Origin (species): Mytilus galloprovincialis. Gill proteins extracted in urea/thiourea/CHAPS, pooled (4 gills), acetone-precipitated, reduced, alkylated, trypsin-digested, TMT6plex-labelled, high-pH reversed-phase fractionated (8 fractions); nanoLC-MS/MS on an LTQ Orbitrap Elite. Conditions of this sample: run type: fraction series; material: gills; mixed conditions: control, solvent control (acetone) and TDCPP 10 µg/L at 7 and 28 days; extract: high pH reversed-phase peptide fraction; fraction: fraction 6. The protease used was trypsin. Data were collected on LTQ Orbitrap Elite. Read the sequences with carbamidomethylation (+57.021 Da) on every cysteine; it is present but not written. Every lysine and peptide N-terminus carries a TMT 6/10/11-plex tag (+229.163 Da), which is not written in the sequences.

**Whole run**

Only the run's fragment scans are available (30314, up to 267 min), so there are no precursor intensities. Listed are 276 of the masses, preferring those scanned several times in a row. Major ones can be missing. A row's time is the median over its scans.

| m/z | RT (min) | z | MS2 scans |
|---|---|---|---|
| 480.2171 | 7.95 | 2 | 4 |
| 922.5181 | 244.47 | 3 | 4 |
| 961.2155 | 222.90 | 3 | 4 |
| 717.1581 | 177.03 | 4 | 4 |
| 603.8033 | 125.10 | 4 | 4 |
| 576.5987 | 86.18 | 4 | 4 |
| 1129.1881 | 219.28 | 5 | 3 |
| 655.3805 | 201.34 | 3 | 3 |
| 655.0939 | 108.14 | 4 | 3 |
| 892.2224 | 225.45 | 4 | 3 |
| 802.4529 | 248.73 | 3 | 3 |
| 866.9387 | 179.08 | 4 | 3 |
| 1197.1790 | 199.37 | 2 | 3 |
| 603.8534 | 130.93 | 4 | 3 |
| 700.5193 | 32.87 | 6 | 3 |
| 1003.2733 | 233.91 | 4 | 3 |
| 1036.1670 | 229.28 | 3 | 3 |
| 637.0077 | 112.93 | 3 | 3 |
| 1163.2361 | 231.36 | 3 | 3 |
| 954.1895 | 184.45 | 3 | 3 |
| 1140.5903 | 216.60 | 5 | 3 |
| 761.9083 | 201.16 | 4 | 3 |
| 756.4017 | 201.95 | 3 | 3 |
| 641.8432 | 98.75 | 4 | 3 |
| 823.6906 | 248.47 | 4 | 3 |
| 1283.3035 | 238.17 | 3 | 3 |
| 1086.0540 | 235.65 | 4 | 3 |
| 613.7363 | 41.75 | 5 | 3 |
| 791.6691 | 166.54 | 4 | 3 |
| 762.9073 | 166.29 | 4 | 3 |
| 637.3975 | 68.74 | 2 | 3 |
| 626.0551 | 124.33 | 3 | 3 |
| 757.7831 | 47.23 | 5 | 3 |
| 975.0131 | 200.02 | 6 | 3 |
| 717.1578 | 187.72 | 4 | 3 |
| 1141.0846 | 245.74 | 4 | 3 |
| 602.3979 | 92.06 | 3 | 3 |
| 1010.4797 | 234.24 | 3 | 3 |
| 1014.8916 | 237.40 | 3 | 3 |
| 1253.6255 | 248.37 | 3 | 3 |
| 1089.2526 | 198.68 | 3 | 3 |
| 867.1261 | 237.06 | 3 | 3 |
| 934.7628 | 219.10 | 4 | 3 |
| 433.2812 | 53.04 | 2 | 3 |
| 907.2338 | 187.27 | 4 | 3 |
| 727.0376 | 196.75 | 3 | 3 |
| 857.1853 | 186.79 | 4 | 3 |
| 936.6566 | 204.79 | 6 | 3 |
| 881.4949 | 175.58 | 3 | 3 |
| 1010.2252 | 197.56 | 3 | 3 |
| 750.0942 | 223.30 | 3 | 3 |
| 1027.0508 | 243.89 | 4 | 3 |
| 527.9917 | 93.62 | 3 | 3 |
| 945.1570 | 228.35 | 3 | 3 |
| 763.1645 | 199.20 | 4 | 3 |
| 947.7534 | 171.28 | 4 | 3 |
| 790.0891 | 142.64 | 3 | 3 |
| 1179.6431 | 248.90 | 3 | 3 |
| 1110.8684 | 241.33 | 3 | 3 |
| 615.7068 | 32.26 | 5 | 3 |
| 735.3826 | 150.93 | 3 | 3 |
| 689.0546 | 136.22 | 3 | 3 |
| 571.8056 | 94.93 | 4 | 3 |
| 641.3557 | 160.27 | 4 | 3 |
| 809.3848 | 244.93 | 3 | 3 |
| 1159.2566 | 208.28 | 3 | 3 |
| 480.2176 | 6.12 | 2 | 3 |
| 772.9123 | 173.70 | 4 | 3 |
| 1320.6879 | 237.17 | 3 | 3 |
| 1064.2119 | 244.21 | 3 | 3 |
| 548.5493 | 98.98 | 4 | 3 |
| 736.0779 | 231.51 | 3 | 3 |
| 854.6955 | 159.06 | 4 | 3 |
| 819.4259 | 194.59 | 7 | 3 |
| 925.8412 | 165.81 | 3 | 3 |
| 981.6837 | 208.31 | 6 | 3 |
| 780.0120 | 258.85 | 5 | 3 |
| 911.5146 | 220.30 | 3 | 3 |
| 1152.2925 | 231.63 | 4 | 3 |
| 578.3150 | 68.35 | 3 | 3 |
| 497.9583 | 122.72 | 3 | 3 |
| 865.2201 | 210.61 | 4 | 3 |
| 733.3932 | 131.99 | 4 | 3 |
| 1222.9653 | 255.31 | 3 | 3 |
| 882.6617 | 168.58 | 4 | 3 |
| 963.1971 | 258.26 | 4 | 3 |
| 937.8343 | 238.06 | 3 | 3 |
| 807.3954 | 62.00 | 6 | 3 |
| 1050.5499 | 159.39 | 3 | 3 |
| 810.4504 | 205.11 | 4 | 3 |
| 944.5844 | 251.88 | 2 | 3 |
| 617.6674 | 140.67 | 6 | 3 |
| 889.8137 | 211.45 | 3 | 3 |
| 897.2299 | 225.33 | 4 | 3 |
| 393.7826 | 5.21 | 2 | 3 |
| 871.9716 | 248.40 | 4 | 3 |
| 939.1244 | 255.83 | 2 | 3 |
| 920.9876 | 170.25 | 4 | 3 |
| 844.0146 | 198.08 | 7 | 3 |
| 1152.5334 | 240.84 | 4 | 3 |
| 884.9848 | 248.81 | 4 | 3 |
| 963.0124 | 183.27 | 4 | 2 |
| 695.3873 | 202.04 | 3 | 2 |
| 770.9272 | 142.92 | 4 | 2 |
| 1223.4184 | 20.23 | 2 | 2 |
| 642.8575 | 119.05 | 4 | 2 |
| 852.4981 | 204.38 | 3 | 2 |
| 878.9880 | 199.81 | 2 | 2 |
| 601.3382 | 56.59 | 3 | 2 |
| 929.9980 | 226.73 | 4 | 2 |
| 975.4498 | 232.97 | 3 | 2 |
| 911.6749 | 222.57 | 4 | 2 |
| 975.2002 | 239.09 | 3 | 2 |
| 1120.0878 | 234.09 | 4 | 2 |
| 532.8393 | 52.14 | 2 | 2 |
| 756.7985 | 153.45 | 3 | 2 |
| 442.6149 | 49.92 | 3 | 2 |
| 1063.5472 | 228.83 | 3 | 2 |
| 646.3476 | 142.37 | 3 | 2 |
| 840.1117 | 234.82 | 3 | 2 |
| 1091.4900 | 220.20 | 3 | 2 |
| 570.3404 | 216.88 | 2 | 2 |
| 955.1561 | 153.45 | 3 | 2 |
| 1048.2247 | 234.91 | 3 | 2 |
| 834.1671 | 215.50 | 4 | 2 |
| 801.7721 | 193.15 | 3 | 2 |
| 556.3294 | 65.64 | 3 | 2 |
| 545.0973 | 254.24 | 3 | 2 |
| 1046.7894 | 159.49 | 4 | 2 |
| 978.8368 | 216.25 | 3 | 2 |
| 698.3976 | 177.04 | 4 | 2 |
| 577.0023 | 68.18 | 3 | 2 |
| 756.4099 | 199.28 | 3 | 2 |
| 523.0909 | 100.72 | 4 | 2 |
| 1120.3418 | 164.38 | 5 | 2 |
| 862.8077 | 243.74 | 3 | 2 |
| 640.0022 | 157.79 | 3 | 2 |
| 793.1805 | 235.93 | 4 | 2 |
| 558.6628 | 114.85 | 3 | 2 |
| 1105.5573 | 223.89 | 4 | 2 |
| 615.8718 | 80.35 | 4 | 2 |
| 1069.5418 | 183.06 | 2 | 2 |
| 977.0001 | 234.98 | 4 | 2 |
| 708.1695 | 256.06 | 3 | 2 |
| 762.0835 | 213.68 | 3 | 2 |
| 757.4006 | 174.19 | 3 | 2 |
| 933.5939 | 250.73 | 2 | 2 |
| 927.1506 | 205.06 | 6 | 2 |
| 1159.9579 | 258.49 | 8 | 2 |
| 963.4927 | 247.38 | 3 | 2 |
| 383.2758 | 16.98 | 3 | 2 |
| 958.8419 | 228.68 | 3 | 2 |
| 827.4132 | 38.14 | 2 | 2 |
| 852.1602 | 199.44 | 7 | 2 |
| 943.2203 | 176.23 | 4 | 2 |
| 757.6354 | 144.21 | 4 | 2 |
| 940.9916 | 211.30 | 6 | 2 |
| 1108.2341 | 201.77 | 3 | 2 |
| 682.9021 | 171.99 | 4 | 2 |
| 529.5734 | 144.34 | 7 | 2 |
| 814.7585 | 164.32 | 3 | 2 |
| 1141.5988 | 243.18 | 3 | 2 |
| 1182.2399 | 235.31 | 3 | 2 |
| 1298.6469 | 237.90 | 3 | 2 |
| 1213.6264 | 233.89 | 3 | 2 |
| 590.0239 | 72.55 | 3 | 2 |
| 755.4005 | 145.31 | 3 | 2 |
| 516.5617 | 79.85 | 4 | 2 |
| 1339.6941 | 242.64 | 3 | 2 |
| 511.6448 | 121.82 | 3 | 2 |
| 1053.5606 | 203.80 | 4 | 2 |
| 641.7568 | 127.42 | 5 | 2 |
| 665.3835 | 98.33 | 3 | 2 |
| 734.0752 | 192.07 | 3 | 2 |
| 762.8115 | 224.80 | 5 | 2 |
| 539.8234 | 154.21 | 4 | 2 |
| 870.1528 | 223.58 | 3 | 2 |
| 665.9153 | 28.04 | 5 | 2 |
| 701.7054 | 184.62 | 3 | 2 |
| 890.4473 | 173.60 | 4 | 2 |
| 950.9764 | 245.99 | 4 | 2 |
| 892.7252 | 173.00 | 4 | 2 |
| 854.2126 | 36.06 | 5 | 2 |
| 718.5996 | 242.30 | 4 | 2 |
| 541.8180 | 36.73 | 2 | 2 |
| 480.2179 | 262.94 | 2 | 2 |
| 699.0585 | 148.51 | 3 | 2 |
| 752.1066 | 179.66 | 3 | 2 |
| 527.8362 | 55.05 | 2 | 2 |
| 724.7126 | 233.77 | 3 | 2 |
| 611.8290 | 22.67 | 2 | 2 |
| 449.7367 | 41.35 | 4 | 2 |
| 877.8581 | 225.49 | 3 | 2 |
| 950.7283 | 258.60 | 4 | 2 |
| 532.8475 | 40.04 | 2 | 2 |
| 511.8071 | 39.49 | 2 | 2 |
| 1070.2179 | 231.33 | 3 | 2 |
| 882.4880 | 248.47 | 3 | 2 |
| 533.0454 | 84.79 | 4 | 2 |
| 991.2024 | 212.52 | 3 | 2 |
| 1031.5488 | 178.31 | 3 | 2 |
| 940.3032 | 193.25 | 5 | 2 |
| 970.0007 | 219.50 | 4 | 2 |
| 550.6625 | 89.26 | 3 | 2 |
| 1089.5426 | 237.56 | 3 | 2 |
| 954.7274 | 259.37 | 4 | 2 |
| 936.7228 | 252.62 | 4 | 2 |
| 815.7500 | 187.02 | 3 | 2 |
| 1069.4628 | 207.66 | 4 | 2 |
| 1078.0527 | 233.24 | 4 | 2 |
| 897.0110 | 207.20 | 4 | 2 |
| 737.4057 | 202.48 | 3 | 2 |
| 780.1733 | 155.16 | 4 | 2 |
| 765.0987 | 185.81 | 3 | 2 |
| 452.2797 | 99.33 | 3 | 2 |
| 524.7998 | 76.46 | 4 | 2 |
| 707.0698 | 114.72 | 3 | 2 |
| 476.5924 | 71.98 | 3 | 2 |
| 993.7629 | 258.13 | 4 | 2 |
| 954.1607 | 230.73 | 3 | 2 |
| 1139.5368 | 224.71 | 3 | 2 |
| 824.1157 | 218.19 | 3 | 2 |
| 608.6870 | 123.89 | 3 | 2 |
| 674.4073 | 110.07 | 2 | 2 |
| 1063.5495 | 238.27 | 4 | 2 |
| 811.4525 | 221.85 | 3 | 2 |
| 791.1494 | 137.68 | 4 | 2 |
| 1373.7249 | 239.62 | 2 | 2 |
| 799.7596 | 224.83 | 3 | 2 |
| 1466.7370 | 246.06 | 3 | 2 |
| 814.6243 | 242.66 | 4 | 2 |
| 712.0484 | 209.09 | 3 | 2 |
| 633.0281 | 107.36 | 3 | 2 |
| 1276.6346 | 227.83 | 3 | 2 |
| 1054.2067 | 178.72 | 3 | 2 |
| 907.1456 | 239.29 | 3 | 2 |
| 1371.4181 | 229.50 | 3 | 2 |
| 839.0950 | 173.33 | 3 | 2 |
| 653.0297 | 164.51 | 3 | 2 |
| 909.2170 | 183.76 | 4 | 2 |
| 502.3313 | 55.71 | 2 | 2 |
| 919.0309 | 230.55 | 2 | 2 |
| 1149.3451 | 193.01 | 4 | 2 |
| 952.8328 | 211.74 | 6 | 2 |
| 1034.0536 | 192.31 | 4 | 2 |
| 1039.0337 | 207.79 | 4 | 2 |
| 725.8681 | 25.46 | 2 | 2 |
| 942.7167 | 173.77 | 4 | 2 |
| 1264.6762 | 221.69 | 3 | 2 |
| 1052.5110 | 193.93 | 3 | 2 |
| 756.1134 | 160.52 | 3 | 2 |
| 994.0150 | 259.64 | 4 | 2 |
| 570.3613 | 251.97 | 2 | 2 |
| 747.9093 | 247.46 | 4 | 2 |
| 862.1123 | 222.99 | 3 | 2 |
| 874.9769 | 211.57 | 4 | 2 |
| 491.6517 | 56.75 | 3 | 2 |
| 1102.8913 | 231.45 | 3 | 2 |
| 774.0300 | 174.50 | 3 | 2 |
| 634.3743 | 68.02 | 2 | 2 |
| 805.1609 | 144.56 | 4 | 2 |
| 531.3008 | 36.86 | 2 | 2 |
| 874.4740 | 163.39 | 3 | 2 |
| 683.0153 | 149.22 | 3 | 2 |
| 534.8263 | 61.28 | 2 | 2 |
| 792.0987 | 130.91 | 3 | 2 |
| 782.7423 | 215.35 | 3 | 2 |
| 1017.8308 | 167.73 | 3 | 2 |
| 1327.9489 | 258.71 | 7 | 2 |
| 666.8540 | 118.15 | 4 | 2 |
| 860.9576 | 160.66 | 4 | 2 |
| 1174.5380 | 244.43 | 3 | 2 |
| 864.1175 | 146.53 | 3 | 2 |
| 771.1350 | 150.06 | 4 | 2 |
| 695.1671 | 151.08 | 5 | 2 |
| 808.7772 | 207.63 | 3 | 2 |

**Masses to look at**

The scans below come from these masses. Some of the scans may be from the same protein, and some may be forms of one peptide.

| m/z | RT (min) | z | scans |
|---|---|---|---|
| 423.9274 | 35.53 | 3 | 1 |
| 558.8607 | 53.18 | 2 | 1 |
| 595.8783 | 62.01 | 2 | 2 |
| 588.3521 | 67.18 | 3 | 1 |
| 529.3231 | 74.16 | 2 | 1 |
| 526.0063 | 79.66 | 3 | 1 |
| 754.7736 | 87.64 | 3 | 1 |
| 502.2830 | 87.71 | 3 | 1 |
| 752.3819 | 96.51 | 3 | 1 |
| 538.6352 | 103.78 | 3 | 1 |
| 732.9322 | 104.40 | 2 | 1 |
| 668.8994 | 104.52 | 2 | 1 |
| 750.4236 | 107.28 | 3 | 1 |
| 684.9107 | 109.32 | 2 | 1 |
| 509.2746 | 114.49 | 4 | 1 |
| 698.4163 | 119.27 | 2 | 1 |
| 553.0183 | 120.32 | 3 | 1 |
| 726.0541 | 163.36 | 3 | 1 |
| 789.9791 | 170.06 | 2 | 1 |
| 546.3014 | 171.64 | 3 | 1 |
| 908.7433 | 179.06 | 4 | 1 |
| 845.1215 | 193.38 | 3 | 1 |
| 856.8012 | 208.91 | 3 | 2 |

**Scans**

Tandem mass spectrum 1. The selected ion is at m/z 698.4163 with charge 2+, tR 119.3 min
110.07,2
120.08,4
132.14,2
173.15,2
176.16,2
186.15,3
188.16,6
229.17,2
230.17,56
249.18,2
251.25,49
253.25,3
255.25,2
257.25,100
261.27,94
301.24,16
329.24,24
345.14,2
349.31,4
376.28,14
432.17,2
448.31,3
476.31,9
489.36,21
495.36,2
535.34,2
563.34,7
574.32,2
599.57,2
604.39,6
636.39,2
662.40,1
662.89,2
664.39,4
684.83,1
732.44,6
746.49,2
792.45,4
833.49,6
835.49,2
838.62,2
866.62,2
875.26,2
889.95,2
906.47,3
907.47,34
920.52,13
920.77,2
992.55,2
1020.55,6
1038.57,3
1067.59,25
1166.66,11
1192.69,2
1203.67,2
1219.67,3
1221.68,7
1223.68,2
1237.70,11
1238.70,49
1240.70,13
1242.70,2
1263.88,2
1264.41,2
Fragment assignments: 376.28 = y1 +K, 489.36 = y2 +L, 604.39 = y3 +D, 732.44 = y4 +Q, 833.49 = y5 +T, 920.52 = y6 +S, 1067.59 = y7 +F, 329.24 = b1 +V, 476.31 = b2 +F, 563.34 = b3 +S, 664.39 = b4 +T, 792.45 = b5 +Q, 907.47 = b6 +D, 1020.55 = b7 +L, 301.24 = a1, 448.31 = a2, 535.34 = a3, 636.39 = a4, 345.14 = internal-TQD, 432.17 = internal-STQD, 120.08 = immonium F, 230.17 = cleaved tag
Match: VFSTQDLK (confidence 99%)
From: L-xylulose reductase (MGAL_10B008410, A0A8B6DA65)

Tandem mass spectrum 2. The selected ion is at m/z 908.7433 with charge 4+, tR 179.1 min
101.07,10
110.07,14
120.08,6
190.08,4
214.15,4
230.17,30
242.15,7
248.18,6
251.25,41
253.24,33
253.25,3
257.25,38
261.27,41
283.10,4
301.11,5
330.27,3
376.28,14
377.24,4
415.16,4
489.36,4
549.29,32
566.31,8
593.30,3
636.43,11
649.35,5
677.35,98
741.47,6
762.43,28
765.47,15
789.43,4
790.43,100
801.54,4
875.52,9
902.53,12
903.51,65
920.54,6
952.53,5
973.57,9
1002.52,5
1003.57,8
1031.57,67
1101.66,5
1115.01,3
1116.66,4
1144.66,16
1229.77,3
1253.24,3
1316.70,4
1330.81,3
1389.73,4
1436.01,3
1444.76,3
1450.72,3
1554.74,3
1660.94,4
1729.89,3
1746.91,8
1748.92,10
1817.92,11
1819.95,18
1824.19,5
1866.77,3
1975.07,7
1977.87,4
Fragment assignments: 376.28 = y1 +K, 489.36 = y2 +L, 636.43 = y3 +F, 765.47 = y4 +E, 902.53 = y5 +H, 973.57 = y6 +A, 1660.94 = y10, 952.53 = y12(2+) +GW, 1975.07 = y13 +A, 377.24 = b1 +F, 549.29 = b3 +GD, 677.35 = b4 +Q, 790.43 = b5 +I, 903.51 = b6 +L, 1031.57 = b7 +Q, 1144.66 = b8 +I, 1316.70 = b10 +N(+0.98)G, 1444.76 = b11 +Q, 649.35 = a4, 762.43 = a5, 875.52 = a6, 1003.57 = a7, 1116.66 = a8, 214.15 = internal-QI-28, 242.15 = internal-QI, 301.11 = internal-GDQ, 415.16 = internal-N(+0.98)GQN, 101.07 = immonium Q, 110.07 = immonium H, 120.08 = immonium F, 230.17 = cleaved tag
Match: FGDQILQIN(+0.98)GQNVAGWNTDKAHEFLK (confidence 95%)
From: Syntenin-1 (MGAL_10B005038, A0A8B6GFB3)

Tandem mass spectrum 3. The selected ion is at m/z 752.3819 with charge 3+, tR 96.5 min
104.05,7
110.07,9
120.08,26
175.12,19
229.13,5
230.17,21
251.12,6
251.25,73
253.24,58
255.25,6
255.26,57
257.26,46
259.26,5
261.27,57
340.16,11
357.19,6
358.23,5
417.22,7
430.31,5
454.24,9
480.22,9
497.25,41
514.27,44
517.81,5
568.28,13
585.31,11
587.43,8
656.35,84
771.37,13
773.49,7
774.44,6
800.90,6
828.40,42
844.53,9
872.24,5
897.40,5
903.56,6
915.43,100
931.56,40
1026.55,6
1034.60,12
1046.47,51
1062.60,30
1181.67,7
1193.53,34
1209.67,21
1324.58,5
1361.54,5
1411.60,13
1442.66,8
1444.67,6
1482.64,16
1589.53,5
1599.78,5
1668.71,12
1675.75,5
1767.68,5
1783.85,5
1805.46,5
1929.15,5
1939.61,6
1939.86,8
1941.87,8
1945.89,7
Fragment assignments: 175.12 = y1 +R, 417.22 = y4 +GGQ, 514.27 = y5 +P, 585.31 = y6 +A, 656.35 = y7 +A, 771.37 = y8 +D, 828.40 = y9 +G, 915.43 = y10 +S, 1046.47 = y11 +M, 1193.53 = y12 +F, 1324.58 = y13 +M, 1411.60 = y14 +S, 1482.64 = y15 +A, 1668.71 = y17 +GE, 587.43 = b1 +K, 773.49 = b3 +GE, 844.53 = b4 +A, 931.56 = b5 +S, 1062.60 = b6 +M, 1209.67 = b7 +F, 1599.78 = b11, 497.25 = y5-17, 568.28 = y6-17, 903.56 = a5, 1034.60 = a6, 1181.67 = a7, 340.16 = internal-PGGQ, 104.05 = immonium M, 120.08 = immonium F, 230.17 = cleaved tag
Match: KGEASMFMSGDAAPGGQR (confidence 99%)
From: LIM domain-binding protein 3 (MGAL_10B062920, A0A8B6DNG4)

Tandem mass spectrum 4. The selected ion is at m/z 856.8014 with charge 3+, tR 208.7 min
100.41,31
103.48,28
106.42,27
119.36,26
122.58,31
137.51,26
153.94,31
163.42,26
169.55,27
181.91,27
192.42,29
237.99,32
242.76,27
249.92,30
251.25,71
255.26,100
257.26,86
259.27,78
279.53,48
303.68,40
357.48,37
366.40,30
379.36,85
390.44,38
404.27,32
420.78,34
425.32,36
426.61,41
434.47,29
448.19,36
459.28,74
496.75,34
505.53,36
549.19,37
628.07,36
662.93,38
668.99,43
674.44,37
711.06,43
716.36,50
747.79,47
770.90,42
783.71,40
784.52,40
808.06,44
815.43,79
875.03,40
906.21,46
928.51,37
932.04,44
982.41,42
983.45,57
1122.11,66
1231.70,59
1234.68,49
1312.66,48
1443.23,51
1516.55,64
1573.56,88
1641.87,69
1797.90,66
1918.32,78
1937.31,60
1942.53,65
Fragment assignments: 674.44 = y4, 1231.70 = y9, 459.28 = b3 +SAA, 716.36 = b5 +PC, 815.43 = b6 +V, 928.51 = b7 +L
Match: SAAPCVLFFDELDSIAKAR (confidence 90%)
From: Transitional endoplasmic reticulum ATPase (MGAL_10B073396, A0A8B6DJV9)

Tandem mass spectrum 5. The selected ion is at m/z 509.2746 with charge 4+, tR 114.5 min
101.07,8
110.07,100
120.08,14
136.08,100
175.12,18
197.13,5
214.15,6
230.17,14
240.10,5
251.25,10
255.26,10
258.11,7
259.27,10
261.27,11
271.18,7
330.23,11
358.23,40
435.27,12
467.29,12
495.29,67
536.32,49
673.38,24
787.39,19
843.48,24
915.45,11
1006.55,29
Fragment assignments: 175.12 = y1 +R, 435.27 = y3 +FL, 536.32 = y4 +T, 673.38 = y5 +H, 843.48 = y7 +GL, 1006.55 = y8 +Y, 358.23 = b1 +Q, 495.29 = b2 +H, 787.39 = b4 +YE, 915.45 = b5 +Q, 271.18 = y2-17, 330.23 = a1, 467.29 = a2, 240.10 = internal-EQ-18, 258.11 = internal-EQ, 101.07 = immonium Q, 110.07 = immonium H, 120.08 = immonium F, 136.08 = immonium Y, 230.17 = cleaved tag
Match: QHYEQLYGLHTFLR (confidence 99%)
From: Spectrin beta (MGAL_10B018928, A0A8B6F9T9)

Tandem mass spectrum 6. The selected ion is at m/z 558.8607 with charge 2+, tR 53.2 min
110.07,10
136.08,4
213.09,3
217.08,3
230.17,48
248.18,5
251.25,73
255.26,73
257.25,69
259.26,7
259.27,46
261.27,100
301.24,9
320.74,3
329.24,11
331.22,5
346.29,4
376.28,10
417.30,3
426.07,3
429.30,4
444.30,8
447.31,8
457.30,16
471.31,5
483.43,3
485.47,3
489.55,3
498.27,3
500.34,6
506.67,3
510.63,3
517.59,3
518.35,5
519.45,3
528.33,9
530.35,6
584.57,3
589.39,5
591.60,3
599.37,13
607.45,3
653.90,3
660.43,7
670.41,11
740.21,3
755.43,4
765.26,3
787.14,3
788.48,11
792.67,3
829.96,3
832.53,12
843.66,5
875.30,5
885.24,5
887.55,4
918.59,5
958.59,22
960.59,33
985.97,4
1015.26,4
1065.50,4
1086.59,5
Fragment assignments: 376.28 = y1 +K, 447.31 = y2 +A, 518.35 = y3 +A, 589.39 = y4 +A, 660.43 = y5 +A, 788.48 = y6 +Q, 329.24 = b1 +V, 457.30 = b2 +Q, 528.33 = b3 +A, 599.37 = b4 +A, 670.41 = b5 +A, 301.24 = a1, 429.30 = a2, 500.34 = a3, 230.17 = cleaved tag
Match: VQAAAAK (confidence 99%)
From: DNA topoisomerase 2 (MGAL_10B066694, A0A8B6FY98)

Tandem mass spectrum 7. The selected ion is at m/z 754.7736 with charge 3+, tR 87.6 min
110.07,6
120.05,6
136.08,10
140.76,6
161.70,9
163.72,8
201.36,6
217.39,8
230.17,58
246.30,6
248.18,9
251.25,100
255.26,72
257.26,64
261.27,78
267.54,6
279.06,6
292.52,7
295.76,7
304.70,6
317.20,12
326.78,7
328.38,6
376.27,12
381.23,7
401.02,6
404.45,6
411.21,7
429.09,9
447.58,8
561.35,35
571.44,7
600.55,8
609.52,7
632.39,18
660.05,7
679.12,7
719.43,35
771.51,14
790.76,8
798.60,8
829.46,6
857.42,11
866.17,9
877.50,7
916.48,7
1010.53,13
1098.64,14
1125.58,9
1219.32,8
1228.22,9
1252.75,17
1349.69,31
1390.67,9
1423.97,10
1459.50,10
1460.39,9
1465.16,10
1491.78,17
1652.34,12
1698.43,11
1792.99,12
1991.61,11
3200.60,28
Fragment assignments: 376.27 = y1 +K, 561.35 = y3 +GQ, 632.39 = y4 +A, 719.43 = y5 +S, 1010.53 = y7 +YQ, 1125.58 = y8 +D, 1491.78 = y12, 317.20 = b1 +S, 771.51 = b3 +PK, 1252.75 = b8, 829.46 = y6-18, 136.08 = immonium Y, 230.17 = cleaved tag
Match: SPKPVAVDYQSAGQK (confidence 99%)
From: LIM domain-binding protein 3 (MGAL_10B062920, A0A8B6DNG4)

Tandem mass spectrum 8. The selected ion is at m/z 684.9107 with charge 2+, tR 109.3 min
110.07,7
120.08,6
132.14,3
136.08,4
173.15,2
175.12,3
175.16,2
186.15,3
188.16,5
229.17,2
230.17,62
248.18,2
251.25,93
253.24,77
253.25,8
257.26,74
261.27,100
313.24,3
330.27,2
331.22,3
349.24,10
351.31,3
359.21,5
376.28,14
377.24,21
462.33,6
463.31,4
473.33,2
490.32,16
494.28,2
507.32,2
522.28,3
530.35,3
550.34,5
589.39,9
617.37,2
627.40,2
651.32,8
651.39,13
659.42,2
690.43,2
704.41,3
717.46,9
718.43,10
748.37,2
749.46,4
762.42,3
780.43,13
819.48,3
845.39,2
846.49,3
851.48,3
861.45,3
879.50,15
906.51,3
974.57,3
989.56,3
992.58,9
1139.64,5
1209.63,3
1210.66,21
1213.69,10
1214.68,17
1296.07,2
Fragment assignments: 376.28 = y1 +K, 463.31 = y2 +S, 550.34 = y3 +S, 651.39 = y4 +T, 780.43 = y5 +E, 879.50 = y6 +V, 992.58 = y7 +I, 377.24 = b1 +F, 490.32 = b2 +I, 589.39 = b3 +V, 718.43 = b4 +E, 819.48 = b5 +T, 906.51 = b6 +S, 762.42 = y5-18, 974.57 = y7-18, 349.24 = a1, 462.33 = a2, 120.08 = immonium F, 230.17 = cleaved tag
Match: FIVETSSK (confidence 99%)
From: DNA topoisomerase 2 (MGAL_10B066694, A0A8B6FY98)

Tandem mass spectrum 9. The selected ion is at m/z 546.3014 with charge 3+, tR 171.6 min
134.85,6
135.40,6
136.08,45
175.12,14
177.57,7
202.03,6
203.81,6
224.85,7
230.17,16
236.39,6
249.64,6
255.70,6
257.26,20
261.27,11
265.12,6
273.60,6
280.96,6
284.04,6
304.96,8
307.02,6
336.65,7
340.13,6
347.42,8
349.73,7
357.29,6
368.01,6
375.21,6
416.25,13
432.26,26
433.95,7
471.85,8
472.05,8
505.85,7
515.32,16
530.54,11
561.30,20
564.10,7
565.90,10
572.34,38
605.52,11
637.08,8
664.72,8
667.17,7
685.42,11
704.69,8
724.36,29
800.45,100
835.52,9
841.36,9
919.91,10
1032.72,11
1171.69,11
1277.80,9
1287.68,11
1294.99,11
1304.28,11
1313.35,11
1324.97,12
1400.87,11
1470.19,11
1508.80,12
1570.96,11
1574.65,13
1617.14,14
Fragment assignments: 175.12 = y1 +R, 432.26 = y4 +GTV, 561.30 = y5 +E, 724.36 = y6 +Y, 416.25 = b1 +W, 515.32 = b2 +V, 572.34 = b3 +G, 685.42 = b4 +L, 800.45 = b5 +D, 136.08 = immonium Y, 230.17 = cleaved tag
Match: WVGLDLYEGTVR (confidence 99%)
From: T-complex protein 1 subunit alpha (MGAL_10B085441, A0A8B6DIG2)

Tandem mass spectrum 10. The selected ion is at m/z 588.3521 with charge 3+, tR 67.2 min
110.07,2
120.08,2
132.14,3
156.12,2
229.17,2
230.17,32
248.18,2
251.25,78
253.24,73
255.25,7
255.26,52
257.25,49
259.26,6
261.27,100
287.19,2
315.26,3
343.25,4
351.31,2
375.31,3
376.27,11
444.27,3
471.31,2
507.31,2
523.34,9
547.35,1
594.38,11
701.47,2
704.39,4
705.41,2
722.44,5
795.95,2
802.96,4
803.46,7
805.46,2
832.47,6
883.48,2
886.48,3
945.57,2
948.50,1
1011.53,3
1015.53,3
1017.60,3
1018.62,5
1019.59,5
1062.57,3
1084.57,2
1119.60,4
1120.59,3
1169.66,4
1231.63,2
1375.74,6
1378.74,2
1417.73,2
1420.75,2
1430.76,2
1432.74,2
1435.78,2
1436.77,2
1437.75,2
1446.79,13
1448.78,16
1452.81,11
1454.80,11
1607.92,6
Fragment assignments: 376.27 = y1 +K, 523.34 = y2 +F, 594.38 = y3 +A, 722.44 = y4 +Q, 1062.57 = y7 +PNE, 1119.60 = y8 +G, 287.19 = b1 +G, 701.47 = b3 +KG, 1169.66 = b7, 705.41 = y4-17, 948.50 = y6-17, 120.08 = immonium F, 230.17 = cleaved tag
Match: GKGPNEQAFK (confidence 90%)
From: UspA domain-containing protein (MGAL_10B067044, A0A8B6GA85)

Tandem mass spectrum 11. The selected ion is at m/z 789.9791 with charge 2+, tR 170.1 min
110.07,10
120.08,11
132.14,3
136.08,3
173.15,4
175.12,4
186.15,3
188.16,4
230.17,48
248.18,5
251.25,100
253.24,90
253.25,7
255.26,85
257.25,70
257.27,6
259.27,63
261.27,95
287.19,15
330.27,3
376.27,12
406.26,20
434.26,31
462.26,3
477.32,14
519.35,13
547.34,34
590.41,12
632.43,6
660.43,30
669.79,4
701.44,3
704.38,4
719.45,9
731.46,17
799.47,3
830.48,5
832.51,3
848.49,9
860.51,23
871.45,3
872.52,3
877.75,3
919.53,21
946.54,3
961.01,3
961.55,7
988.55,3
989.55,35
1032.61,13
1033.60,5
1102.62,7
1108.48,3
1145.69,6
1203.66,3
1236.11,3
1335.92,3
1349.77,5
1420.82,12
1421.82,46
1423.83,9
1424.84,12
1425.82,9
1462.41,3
Fragment assignments: 376.27 = y1 +K, 477.32 = y2 +T, 590.41 = y3 +L, 719.45 = y4 +E, 848.49 = y5 +E, 919.53 = y6 +A, 1032.61 = y7 +L, 1145.69 = y8 +L, 287.19 = b1 +G, 434.26 = b2 +F, 547.34 = b3 +L, 660.43 = b4 +L, 731.46 = b5 +A, 860.51 = b6 +E, 989.55 = b7 +E, 1102.62 = b8 +L, 701.44 = y4-18, 830.48 = y5-18, 406.26 = a2, 519.35 = a3, 632.43 = a4, 832.51 = a6, 961.55 = a7, 120.08 = immonium F, 230.17 = cleaved tag
Match: GFLLAEELTK (confidence 99%)
From: EF-hand domain-containing protein (MGAL_10B084533, A0A8B6ETD0)

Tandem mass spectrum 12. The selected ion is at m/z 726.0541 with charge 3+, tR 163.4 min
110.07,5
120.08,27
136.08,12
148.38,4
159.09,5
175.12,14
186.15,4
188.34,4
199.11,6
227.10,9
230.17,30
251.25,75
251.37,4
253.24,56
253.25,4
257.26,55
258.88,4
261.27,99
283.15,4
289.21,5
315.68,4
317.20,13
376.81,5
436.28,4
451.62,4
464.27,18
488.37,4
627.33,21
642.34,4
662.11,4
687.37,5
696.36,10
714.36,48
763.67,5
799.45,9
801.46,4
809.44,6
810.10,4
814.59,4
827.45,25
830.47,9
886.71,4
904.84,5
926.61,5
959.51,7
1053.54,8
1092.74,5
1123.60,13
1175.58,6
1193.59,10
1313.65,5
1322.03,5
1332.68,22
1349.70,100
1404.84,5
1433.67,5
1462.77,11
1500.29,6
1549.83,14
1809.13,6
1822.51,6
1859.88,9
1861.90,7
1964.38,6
Fragment assignments: 175.12 = y1 +R, 1123.60 = y6, 1349.70 = y8 +PE, 1462.77 = y9 +L, 1549.83 = y10 +S, 317.20 = b1 +S, 464.27 = b2 +F, 627.33 = b3 +Y, 714.36 = b4 +S, 827.45 = b5 +L, 1053.54 = b7 +PE, 830.47 = y4-17, 959.51 = y5-17, 1332.68 = y8-17, 696.36 = b4-18, 809.44 = b5-18, 289.21 = a1, 436.28 = a2, 799.45 = a5, 199.11 = internal-PE-28, 227.10 = internal-PE, 120.08 = immonium F, 136.08 = immonium Y, 159.09 = immonium W, 230.17 = cleaved tag
Match: SFYSLPEFEEWKR (confidence 99%)
From: DNA topoisomerase 2 (MGAL_10B066694, A0A8B6FY98)

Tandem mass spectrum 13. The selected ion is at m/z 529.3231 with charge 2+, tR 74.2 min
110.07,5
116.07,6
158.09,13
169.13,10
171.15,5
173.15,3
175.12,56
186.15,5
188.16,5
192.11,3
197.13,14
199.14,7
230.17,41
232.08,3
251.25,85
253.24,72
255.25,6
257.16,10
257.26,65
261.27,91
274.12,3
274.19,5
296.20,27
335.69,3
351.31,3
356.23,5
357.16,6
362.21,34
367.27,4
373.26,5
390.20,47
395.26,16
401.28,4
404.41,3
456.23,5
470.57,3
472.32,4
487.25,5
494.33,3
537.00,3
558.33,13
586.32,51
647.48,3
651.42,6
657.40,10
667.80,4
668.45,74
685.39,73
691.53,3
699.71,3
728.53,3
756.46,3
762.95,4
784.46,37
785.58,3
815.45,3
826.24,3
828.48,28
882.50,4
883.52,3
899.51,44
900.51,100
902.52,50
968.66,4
Fragment assignments: 175.12 = y1 +R, 274.19 = y2 +V, 373.26 = y3 +V, 472.32 = y4 +V, 668.45 = y6 +PV, 390.20 = b1 +C, 487.25 = b2 +P, 586.32 = b3 +V, 685.39 = b4 +V, 784.46 = b5 +V, 158.09 = y1-17, 257.16 = y2-17, 356.23 = y3-17, 651.42 = y6-17, 362.21 = a1, 558.33 = a3, 657.40 = a4, 756.46 = a5, 296.20 = internal-PVV, 395.26 = internal-PVVV, 494.33 = internal-PVVVV, 230.17 = cleaved tag
Match: CPVVVVR (confidence 99%)
From: UspA domain-containing protein (MGAL_10B067044, A0A8B6GA85)

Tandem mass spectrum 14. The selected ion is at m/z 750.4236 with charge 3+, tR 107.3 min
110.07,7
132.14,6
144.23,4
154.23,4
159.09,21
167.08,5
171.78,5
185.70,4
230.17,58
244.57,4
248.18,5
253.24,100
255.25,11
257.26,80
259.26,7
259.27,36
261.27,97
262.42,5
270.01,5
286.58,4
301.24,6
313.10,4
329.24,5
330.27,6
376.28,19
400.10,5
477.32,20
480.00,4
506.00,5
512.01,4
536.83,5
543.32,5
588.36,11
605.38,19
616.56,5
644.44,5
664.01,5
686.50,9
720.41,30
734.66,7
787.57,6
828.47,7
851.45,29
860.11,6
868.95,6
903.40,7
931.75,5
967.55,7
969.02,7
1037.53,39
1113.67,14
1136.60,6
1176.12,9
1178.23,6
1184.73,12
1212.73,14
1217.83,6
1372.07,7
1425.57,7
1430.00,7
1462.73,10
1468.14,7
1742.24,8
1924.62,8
Fragment assignments: 376.28 = y1 +K, 477.32 = y2 +T, 605.38 = y3 +Q, 720.41 = y4 +D, 851.45 = y5 +M, 1037.53 = y6 +W, 1136.60 = y7 +V, 329.24 = b1 +V, 686.50 = b2 +K, 1113.67 = b6, 1212.73 = b7 +V, 588.36 = y3-17, 301.24 = a1, 1184.73 = a7, 159.09 = immonium W, 230.17 = cleaved tag
Match: VKPENSVWMDQTK (confidence 99%)
From: Acyl-coenzyme A thioesterase 9 (MGAL_10B002066, A0A8B6ED22)

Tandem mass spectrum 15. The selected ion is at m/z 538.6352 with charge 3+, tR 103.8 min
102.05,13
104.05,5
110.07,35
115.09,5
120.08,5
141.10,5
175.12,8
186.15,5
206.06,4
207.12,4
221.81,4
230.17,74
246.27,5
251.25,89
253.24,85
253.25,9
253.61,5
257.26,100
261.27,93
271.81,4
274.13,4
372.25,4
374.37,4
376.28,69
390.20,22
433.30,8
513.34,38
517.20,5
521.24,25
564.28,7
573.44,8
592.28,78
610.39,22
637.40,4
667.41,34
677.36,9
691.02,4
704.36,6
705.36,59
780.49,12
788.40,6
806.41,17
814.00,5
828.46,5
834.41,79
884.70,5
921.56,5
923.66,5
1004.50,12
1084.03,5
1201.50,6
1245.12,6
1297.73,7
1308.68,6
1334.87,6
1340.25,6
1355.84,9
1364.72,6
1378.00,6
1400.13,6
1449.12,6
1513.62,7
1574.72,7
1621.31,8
Fragment assignments: 376.28 = y1 +K, 513.34 = y2 +H, 610.39 = y3 +P, 667.41 = y4 +G, 780.49 = y5 +L, 390.20 = b1 +C, 521.24 = b2 +M, 592.28 = b3 +A, 705.36 = b4 +L, 834.41 = b5 +E, 564.28 = a3, 677.36 = a4, 806.41 = a5, 102.05 = immonium E, 104.05 = immonium M, 110.07 = immonium H, 230.17 = cleaved tag
Match: CMALELGPHK (confidence 99%)
From: a variant or close relative of L-xylulose reductase (MGAL_10B008410, A0A8B6DA65)

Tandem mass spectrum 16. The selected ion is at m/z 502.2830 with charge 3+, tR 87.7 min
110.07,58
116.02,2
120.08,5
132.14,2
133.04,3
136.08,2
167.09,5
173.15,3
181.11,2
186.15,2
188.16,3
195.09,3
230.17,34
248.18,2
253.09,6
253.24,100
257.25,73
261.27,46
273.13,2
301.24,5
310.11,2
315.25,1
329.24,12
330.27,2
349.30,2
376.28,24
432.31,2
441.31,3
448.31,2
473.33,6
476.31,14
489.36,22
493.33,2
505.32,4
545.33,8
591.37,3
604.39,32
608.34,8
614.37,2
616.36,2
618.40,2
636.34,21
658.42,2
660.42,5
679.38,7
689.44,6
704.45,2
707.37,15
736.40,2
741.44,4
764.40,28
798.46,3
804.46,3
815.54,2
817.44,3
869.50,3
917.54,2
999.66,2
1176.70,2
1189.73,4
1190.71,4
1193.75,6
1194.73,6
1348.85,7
Fragment assignments: 376.28 = y1 +K, 489.36 = y2 +L, 604.39 = y3 +D, 741.44 = y4 +H, 798.46 = y5 +G, 869.50 = y6 +A, 329.24 = b1 +V, 476.31 = b2 +F, 636.34 = b3 +C, 707.37 = b4 +A, 764.40 = b5 +G, 301.24 = a1, 448.31 = a2, 608.34 = a3, 679.38 = a4, 736.40 = a5, 310.11 = internal-GHD, 110.07 = immonium H, 120.08 = immonium F, 133.04 = immonium C(cam), 230.17 = cleaved tag
Match: VFCAGHDLK (confidence 99%)
From: Enoyl-CoA hydratase domain-containing protein 3, mitochondrial (MGAL_10B073627, A0A8B6CLL0)
Probably mixed in: KIDALEK (3+), giving 505.32 = y2, 618.40 = y3, 689.44 = y4, 804.46 = y5, 815.54 = b3, 999.66 = b5

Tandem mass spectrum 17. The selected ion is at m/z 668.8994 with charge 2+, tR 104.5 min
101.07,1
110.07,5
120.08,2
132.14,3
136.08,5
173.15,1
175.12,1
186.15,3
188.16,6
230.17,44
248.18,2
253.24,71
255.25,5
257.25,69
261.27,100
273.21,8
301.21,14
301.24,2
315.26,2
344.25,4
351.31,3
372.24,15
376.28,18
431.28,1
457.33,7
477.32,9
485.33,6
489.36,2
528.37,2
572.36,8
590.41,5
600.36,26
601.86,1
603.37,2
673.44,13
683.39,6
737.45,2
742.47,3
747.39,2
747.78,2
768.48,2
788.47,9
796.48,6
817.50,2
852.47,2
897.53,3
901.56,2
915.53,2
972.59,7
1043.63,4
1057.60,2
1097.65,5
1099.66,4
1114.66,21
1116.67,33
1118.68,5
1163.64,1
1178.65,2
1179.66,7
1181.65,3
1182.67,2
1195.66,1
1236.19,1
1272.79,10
Fragment assignments: 376.28 = y1 +K, 477.32 = y2 +T, 590.41 = y3 +L, 737.45 = y4 +M(+15.99), 852.47 = y5 +D, 301.21 = b1 +A, 372.24 = b2 +A, 485.33 = b3 +I, 600.36 = b4 +D, 747.39 = b5 +M(+15.99), 673.44 = y4-64, 788.47 = y5-64, 901.56 = y6-64, 972.59 = y7-64, 683.39 = b5-64, 796.48 = b6-64, 897.53 = b7-64, 273.21 = a1, 344.25 = a2, 457.33 = a3, 572.36 = a4, 230.17 = cleaved tag
Match: AAIDM(+15.99)LTK (confidence 90%) / AALDM(+15.99)LTK (confidence 10%)
From: L-xylulose reductase (MGAL_10B008410, A0A8B6DA65)

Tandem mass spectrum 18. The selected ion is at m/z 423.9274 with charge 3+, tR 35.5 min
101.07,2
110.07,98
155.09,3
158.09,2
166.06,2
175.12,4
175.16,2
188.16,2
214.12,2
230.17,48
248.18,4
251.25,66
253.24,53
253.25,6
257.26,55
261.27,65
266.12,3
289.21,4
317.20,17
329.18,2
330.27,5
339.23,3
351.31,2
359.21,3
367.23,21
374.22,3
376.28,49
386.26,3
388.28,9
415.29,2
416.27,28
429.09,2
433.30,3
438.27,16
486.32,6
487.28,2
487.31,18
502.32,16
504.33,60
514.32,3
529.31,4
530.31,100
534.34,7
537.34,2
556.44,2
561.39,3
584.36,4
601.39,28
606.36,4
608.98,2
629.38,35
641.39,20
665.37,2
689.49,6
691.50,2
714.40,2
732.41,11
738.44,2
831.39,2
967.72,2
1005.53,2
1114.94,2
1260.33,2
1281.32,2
Fragment assignments: 376.28 = y1 +K, 504.33 = y2 +Q, 641.39 = y3 +H, 317.20 = b1 +S, 416.27 = b2 +V, 530.31 = b3 +N, 629.38 = b4 +V, 486.32 = y2-18, 487.31 = y2-17, 289.21 = a1, 388.28 = a2, 502.32 = a3, 601.39 = a4, 214.12 = internal-VN, 266.12 = internal-HQ, 101.07 = immonium Q, 110.07 = immonium H, 230.17 = cleaved tag
Match: SVNVHQK (confidence 99%)
From: Kinesin-like protein (MGAL_10B032452, A0A8B6EJE5)

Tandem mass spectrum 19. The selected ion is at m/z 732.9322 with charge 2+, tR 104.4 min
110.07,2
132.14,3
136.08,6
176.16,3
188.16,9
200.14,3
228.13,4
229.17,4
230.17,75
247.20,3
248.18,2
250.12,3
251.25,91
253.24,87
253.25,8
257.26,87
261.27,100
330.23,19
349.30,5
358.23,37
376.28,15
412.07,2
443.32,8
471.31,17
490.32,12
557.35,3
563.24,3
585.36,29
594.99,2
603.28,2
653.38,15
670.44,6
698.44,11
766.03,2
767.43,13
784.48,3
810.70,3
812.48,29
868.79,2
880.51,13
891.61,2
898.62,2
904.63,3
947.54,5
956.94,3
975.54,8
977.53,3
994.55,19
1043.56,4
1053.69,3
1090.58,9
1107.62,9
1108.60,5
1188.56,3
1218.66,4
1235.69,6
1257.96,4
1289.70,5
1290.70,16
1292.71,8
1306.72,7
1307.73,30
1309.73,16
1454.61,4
Fragment assignments: 376.28 = y1 +K, 490.32 = y2 +N, 653.38 = y3 +Y, 767.43 = y4 +N, 880.51 = y5 +L, 994.55 = y6 +N, 358.23 = b1 +Q, 471.31 = b2 +L, 585.36 = b3 +N, 698.44 = b4 +L, 812.48 = b5 +N, 975.54 = b6 +Y, 977.53 = y6-17, 330.23 = a1, 443.32 = a2, 670.44 = a4, 136.08 = immonium Y, 230.17 = cleaved tag
Match: QLNLNYNK (confidence 99%)
From: Spectrin beta (MGAL_10B018928, A0A8B6F9T9)

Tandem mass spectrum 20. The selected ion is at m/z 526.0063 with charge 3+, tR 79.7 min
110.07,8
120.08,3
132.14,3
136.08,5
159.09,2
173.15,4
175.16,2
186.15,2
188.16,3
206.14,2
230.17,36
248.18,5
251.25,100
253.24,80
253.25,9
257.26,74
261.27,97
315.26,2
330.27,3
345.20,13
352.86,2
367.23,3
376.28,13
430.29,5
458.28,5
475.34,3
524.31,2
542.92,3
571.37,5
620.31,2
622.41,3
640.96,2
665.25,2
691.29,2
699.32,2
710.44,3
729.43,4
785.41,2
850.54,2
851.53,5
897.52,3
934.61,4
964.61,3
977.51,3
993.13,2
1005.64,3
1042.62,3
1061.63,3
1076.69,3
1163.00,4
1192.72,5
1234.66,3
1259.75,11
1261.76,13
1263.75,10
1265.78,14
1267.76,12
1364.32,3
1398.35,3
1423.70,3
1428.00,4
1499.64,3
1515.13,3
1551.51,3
Fragment assignments: 376.28 = y1 +K, 934.61 = y4 +SNK, 1005.64 = y5 +A, 345.20 = b1 +D, 458.28 = b2 +I, 571.37 = b3 +L, 729.43 = b5 +AS, 430.29 = a2, 230.17 = cleaved tag
Match: DILASNKK (confidence 90%)
From: Kinesin-like protein (MGAL_10B032452, A0A8B6EJE5)

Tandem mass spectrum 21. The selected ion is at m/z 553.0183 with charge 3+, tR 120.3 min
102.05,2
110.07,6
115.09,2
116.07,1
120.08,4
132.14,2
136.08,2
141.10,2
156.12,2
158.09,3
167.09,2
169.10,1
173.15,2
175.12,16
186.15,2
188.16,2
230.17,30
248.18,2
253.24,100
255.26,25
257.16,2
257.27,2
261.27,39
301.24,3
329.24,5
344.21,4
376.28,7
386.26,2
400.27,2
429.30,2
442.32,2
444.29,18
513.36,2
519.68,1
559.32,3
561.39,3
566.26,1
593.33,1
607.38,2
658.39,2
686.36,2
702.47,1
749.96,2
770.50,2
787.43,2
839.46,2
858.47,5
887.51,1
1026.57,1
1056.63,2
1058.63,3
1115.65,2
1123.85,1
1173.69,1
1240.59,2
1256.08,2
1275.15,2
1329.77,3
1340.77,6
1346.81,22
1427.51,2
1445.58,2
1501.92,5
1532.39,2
Fragment assignments: 175.12 = y1 +R, 444.29 = y4 +GLV, 559.32 = y5 +D, 658.39 = y6 +V, 787.43 = y7 +E, 858.47 = y8 +A, 329.24 = b1 +V, 442.32 = b2 +L, 607.38 = b7(2+), 158.09 = y1-17, 257.16 = y2-17, 301.24 = a1, 102.05 = immonium E, 230.17 = cleaved tag
Match: VLKAEVDGLVR (confidence 99%)
From: Putative C1q domain containing protein MgC1q64 (MgC1q64, F0V4A1)

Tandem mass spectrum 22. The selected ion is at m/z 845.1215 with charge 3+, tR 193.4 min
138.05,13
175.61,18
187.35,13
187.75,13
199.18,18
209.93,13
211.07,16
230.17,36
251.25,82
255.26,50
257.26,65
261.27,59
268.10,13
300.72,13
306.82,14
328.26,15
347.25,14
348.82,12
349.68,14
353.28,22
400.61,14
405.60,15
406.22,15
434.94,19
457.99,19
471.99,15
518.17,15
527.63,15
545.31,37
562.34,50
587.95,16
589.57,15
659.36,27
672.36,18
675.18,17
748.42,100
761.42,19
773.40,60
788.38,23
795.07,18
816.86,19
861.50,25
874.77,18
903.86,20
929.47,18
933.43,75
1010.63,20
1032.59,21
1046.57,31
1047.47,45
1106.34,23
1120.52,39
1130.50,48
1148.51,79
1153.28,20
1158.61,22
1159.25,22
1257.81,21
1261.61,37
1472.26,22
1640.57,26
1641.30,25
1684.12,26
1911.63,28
Fragment assignments: 562.34 = y3 +GEK, 748.42 = y4 +W, 861.50 = y5 +I, 1046.57 = y7 +AN, 545.31 = b3 +DSI, 659.36 = b5 +GG, 773.40 = b6 +N, 933.43 = b7 +C, 1047.47 = b8 +N, 1148.51 = b9 +T, 1261.61 = b10 +L, 1130.50 = b9-18, 1120.52 = a9, 230.17 = cleaved tag
Match: DSIGGNCNTLLIANIWGEK (confidence 99%)
From: Kinesin-like protein (MGAL_10B032452, A0A8B6EJE5)

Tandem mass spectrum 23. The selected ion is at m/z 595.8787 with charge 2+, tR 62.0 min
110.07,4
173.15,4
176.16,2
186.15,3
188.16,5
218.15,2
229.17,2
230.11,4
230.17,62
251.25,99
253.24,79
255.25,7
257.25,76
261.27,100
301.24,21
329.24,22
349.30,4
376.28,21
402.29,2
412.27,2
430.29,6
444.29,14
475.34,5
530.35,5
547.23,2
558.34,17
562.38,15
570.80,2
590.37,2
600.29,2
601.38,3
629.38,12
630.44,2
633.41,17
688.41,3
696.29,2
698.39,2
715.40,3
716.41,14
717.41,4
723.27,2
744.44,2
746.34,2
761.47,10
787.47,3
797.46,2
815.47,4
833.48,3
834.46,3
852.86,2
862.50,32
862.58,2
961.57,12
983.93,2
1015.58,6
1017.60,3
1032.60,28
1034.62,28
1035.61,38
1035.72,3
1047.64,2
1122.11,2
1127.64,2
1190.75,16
Fragment assignments: 376.28 = y1 +K, 475.34 = y2 +V, 562.38 = y3 +S, 633.41 = y4 +A, 761.47 = y5 +Q, 329.24 = b1 +V, 430.29 = b2 +T, 558.34 = b3 +Q, 629.38 = b4 +A, 716.41 = b5 +S, 744.44 = y5-17, 412.27 = b2-18, 301.24 = a1, 402.29 = a2, 530.35 = a3, 688.41 = a5, 1190.75 = p, 230.17 = cleaved tag
Match: VTQASVK (confidence 99%)
From: Tubby-like protein (MGAL_10B039785, A0A8B6G6E4)

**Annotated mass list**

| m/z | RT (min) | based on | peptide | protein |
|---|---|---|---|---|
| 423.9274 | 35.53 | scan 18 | SVNVHQK | Kinesin-like protein (A0A8B6EJE5) |
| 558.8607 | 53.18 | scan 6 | VQAAAAK | DNA topoisomerase 2 (A0A8B6FY98) |
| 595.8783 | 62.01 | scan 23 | VTQASVK | Tubby-like protein (A0A8B6G6E4) |
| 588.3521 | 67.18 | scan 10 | GKGPNEQAFK | UspA domain-containing protein (A0A8B6GA85) |
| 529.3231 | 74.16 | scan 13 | CPVVVVR | UspA domain-containing protein (A0A8B6GA85) |
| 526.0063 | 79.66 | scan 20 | DILASNKK | Kinesin-like protein (A0A8B6EJE5) |
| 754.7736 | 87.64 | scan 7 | SPKPVAVDYQSAGQK | LIM domain-binding protein 3 (A0A8B6DNG4) |
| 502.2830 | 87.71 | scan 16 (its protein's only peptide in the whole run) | VFCAGHDLK | Enoyl-CoA hydratase domain-containing protein 3, mitochondrial (A0A8B6CLL0) (rests on one peptide) |
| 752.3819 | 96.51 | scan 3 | KGEASMFMSGDAAPGGQR | LIM domain-binding protein 3 (A0A8B6DNG4) |
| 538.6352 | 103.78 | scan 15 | CMALELGPHK | a variant or close relative of L-xylulose reductase (A0A8B6DA65) |
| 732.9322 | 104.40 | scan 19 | QLNLNYNK | Spectrin beta (A0A8B6F9T9) |
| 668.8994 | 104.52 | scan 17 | AAIDM(+15.99)LTK | L-xylulose reductase (A0A8B6DA65) |
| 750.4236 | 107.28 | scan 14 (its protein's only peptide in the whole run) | VKPENSVWMDQTK | Acyl-coenzyme A thioesterase 9 (A0A8B6ED22) (rests on one peptide) |
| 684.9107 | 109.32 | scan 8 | FIVETSSK | DNA topoisomerase 2 (A0A8B6FY98) |
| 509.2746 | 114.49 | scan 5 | QHYEQLYGLHTFLR | Spectrin beta (A0A8B6F9T9) |
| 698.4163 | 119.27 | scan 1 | VFSTQDLK | L-xylulose reductase (A0A8B6DA65) |
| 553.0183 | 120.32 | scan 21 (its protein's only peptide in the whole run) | VLKAEVDGLVR | MgC1q64 (rests on one peptide) |
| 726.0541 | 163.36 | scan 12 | SFYSLPEFEEWKR | DNA topoisomerase 2 (A0A8B6FY98) |
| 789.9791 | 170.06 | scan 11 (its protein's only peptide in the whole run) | GFLLAEELTK | EF-hand domain-containing protein (A0A8B6ETD0) (rests on one peptide) |
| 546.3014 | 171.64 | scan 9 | WVGLDLYEGTVR | T-complex protein 1 subunit alpha (A0A8B6DIG2) |
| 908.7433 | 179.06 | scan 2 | FGDQILQIN(+0.98)GQNVAGWNTDKAHEFLK | Syntenin-1 (A0A8B6GFB3) |
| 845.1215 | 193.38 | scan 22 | DSIGGNCNTLLIANIWGEK | Kinesin-like protein (A0A8B6EJE5) |
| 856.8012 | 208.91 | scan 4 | SAAPCVLFFDELDSIAKAR | Transitional endoplasmic reticulum ATPase (A0A8B6DJV9) |

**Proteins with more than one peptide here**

- Scans 1, 15 and 17: 3 peptides of L-xylulose reductase (MGAL_10B008410, A0A8B6DA65) or of its close relatives.
- Scans 3 and 7: 2 peptides of LIM domain-binding protein 3 (MGAL_10B062920, A0A8B6DNG4). These scans cover residues 44-58 and 288-305 of its 483 residues.
- Scans 5 and 19: 2 peptides of Spectrin beta (MGAL_10B018928, A0A8B6F9T9). These scans cover residues 931-938 and 2110-2123 of its 2377 residues.
- Scans 6, 8 and 12: 3 peptides of DNA topoisomerase 2 (MGAL_10B066694, A0A8B6FY98). These scans cover residues 208-215, 619-631 and 1258-1264 of its 1680 residues.
- Scans 10 and 13: 2 peptides of UspA domain-containing protein (MGAL_10B067044, A0A8B6GA85). These scans cover residues 87-96 and 153-159 of its 160 residues.
- Scans 18, 20 and 22: 3 peptides of Kinesin-like protein (MGAL_10B032452, A0A8B6EJE5). These scans cover residues 50-56, 335-353 and 635-642 of its 849 residues.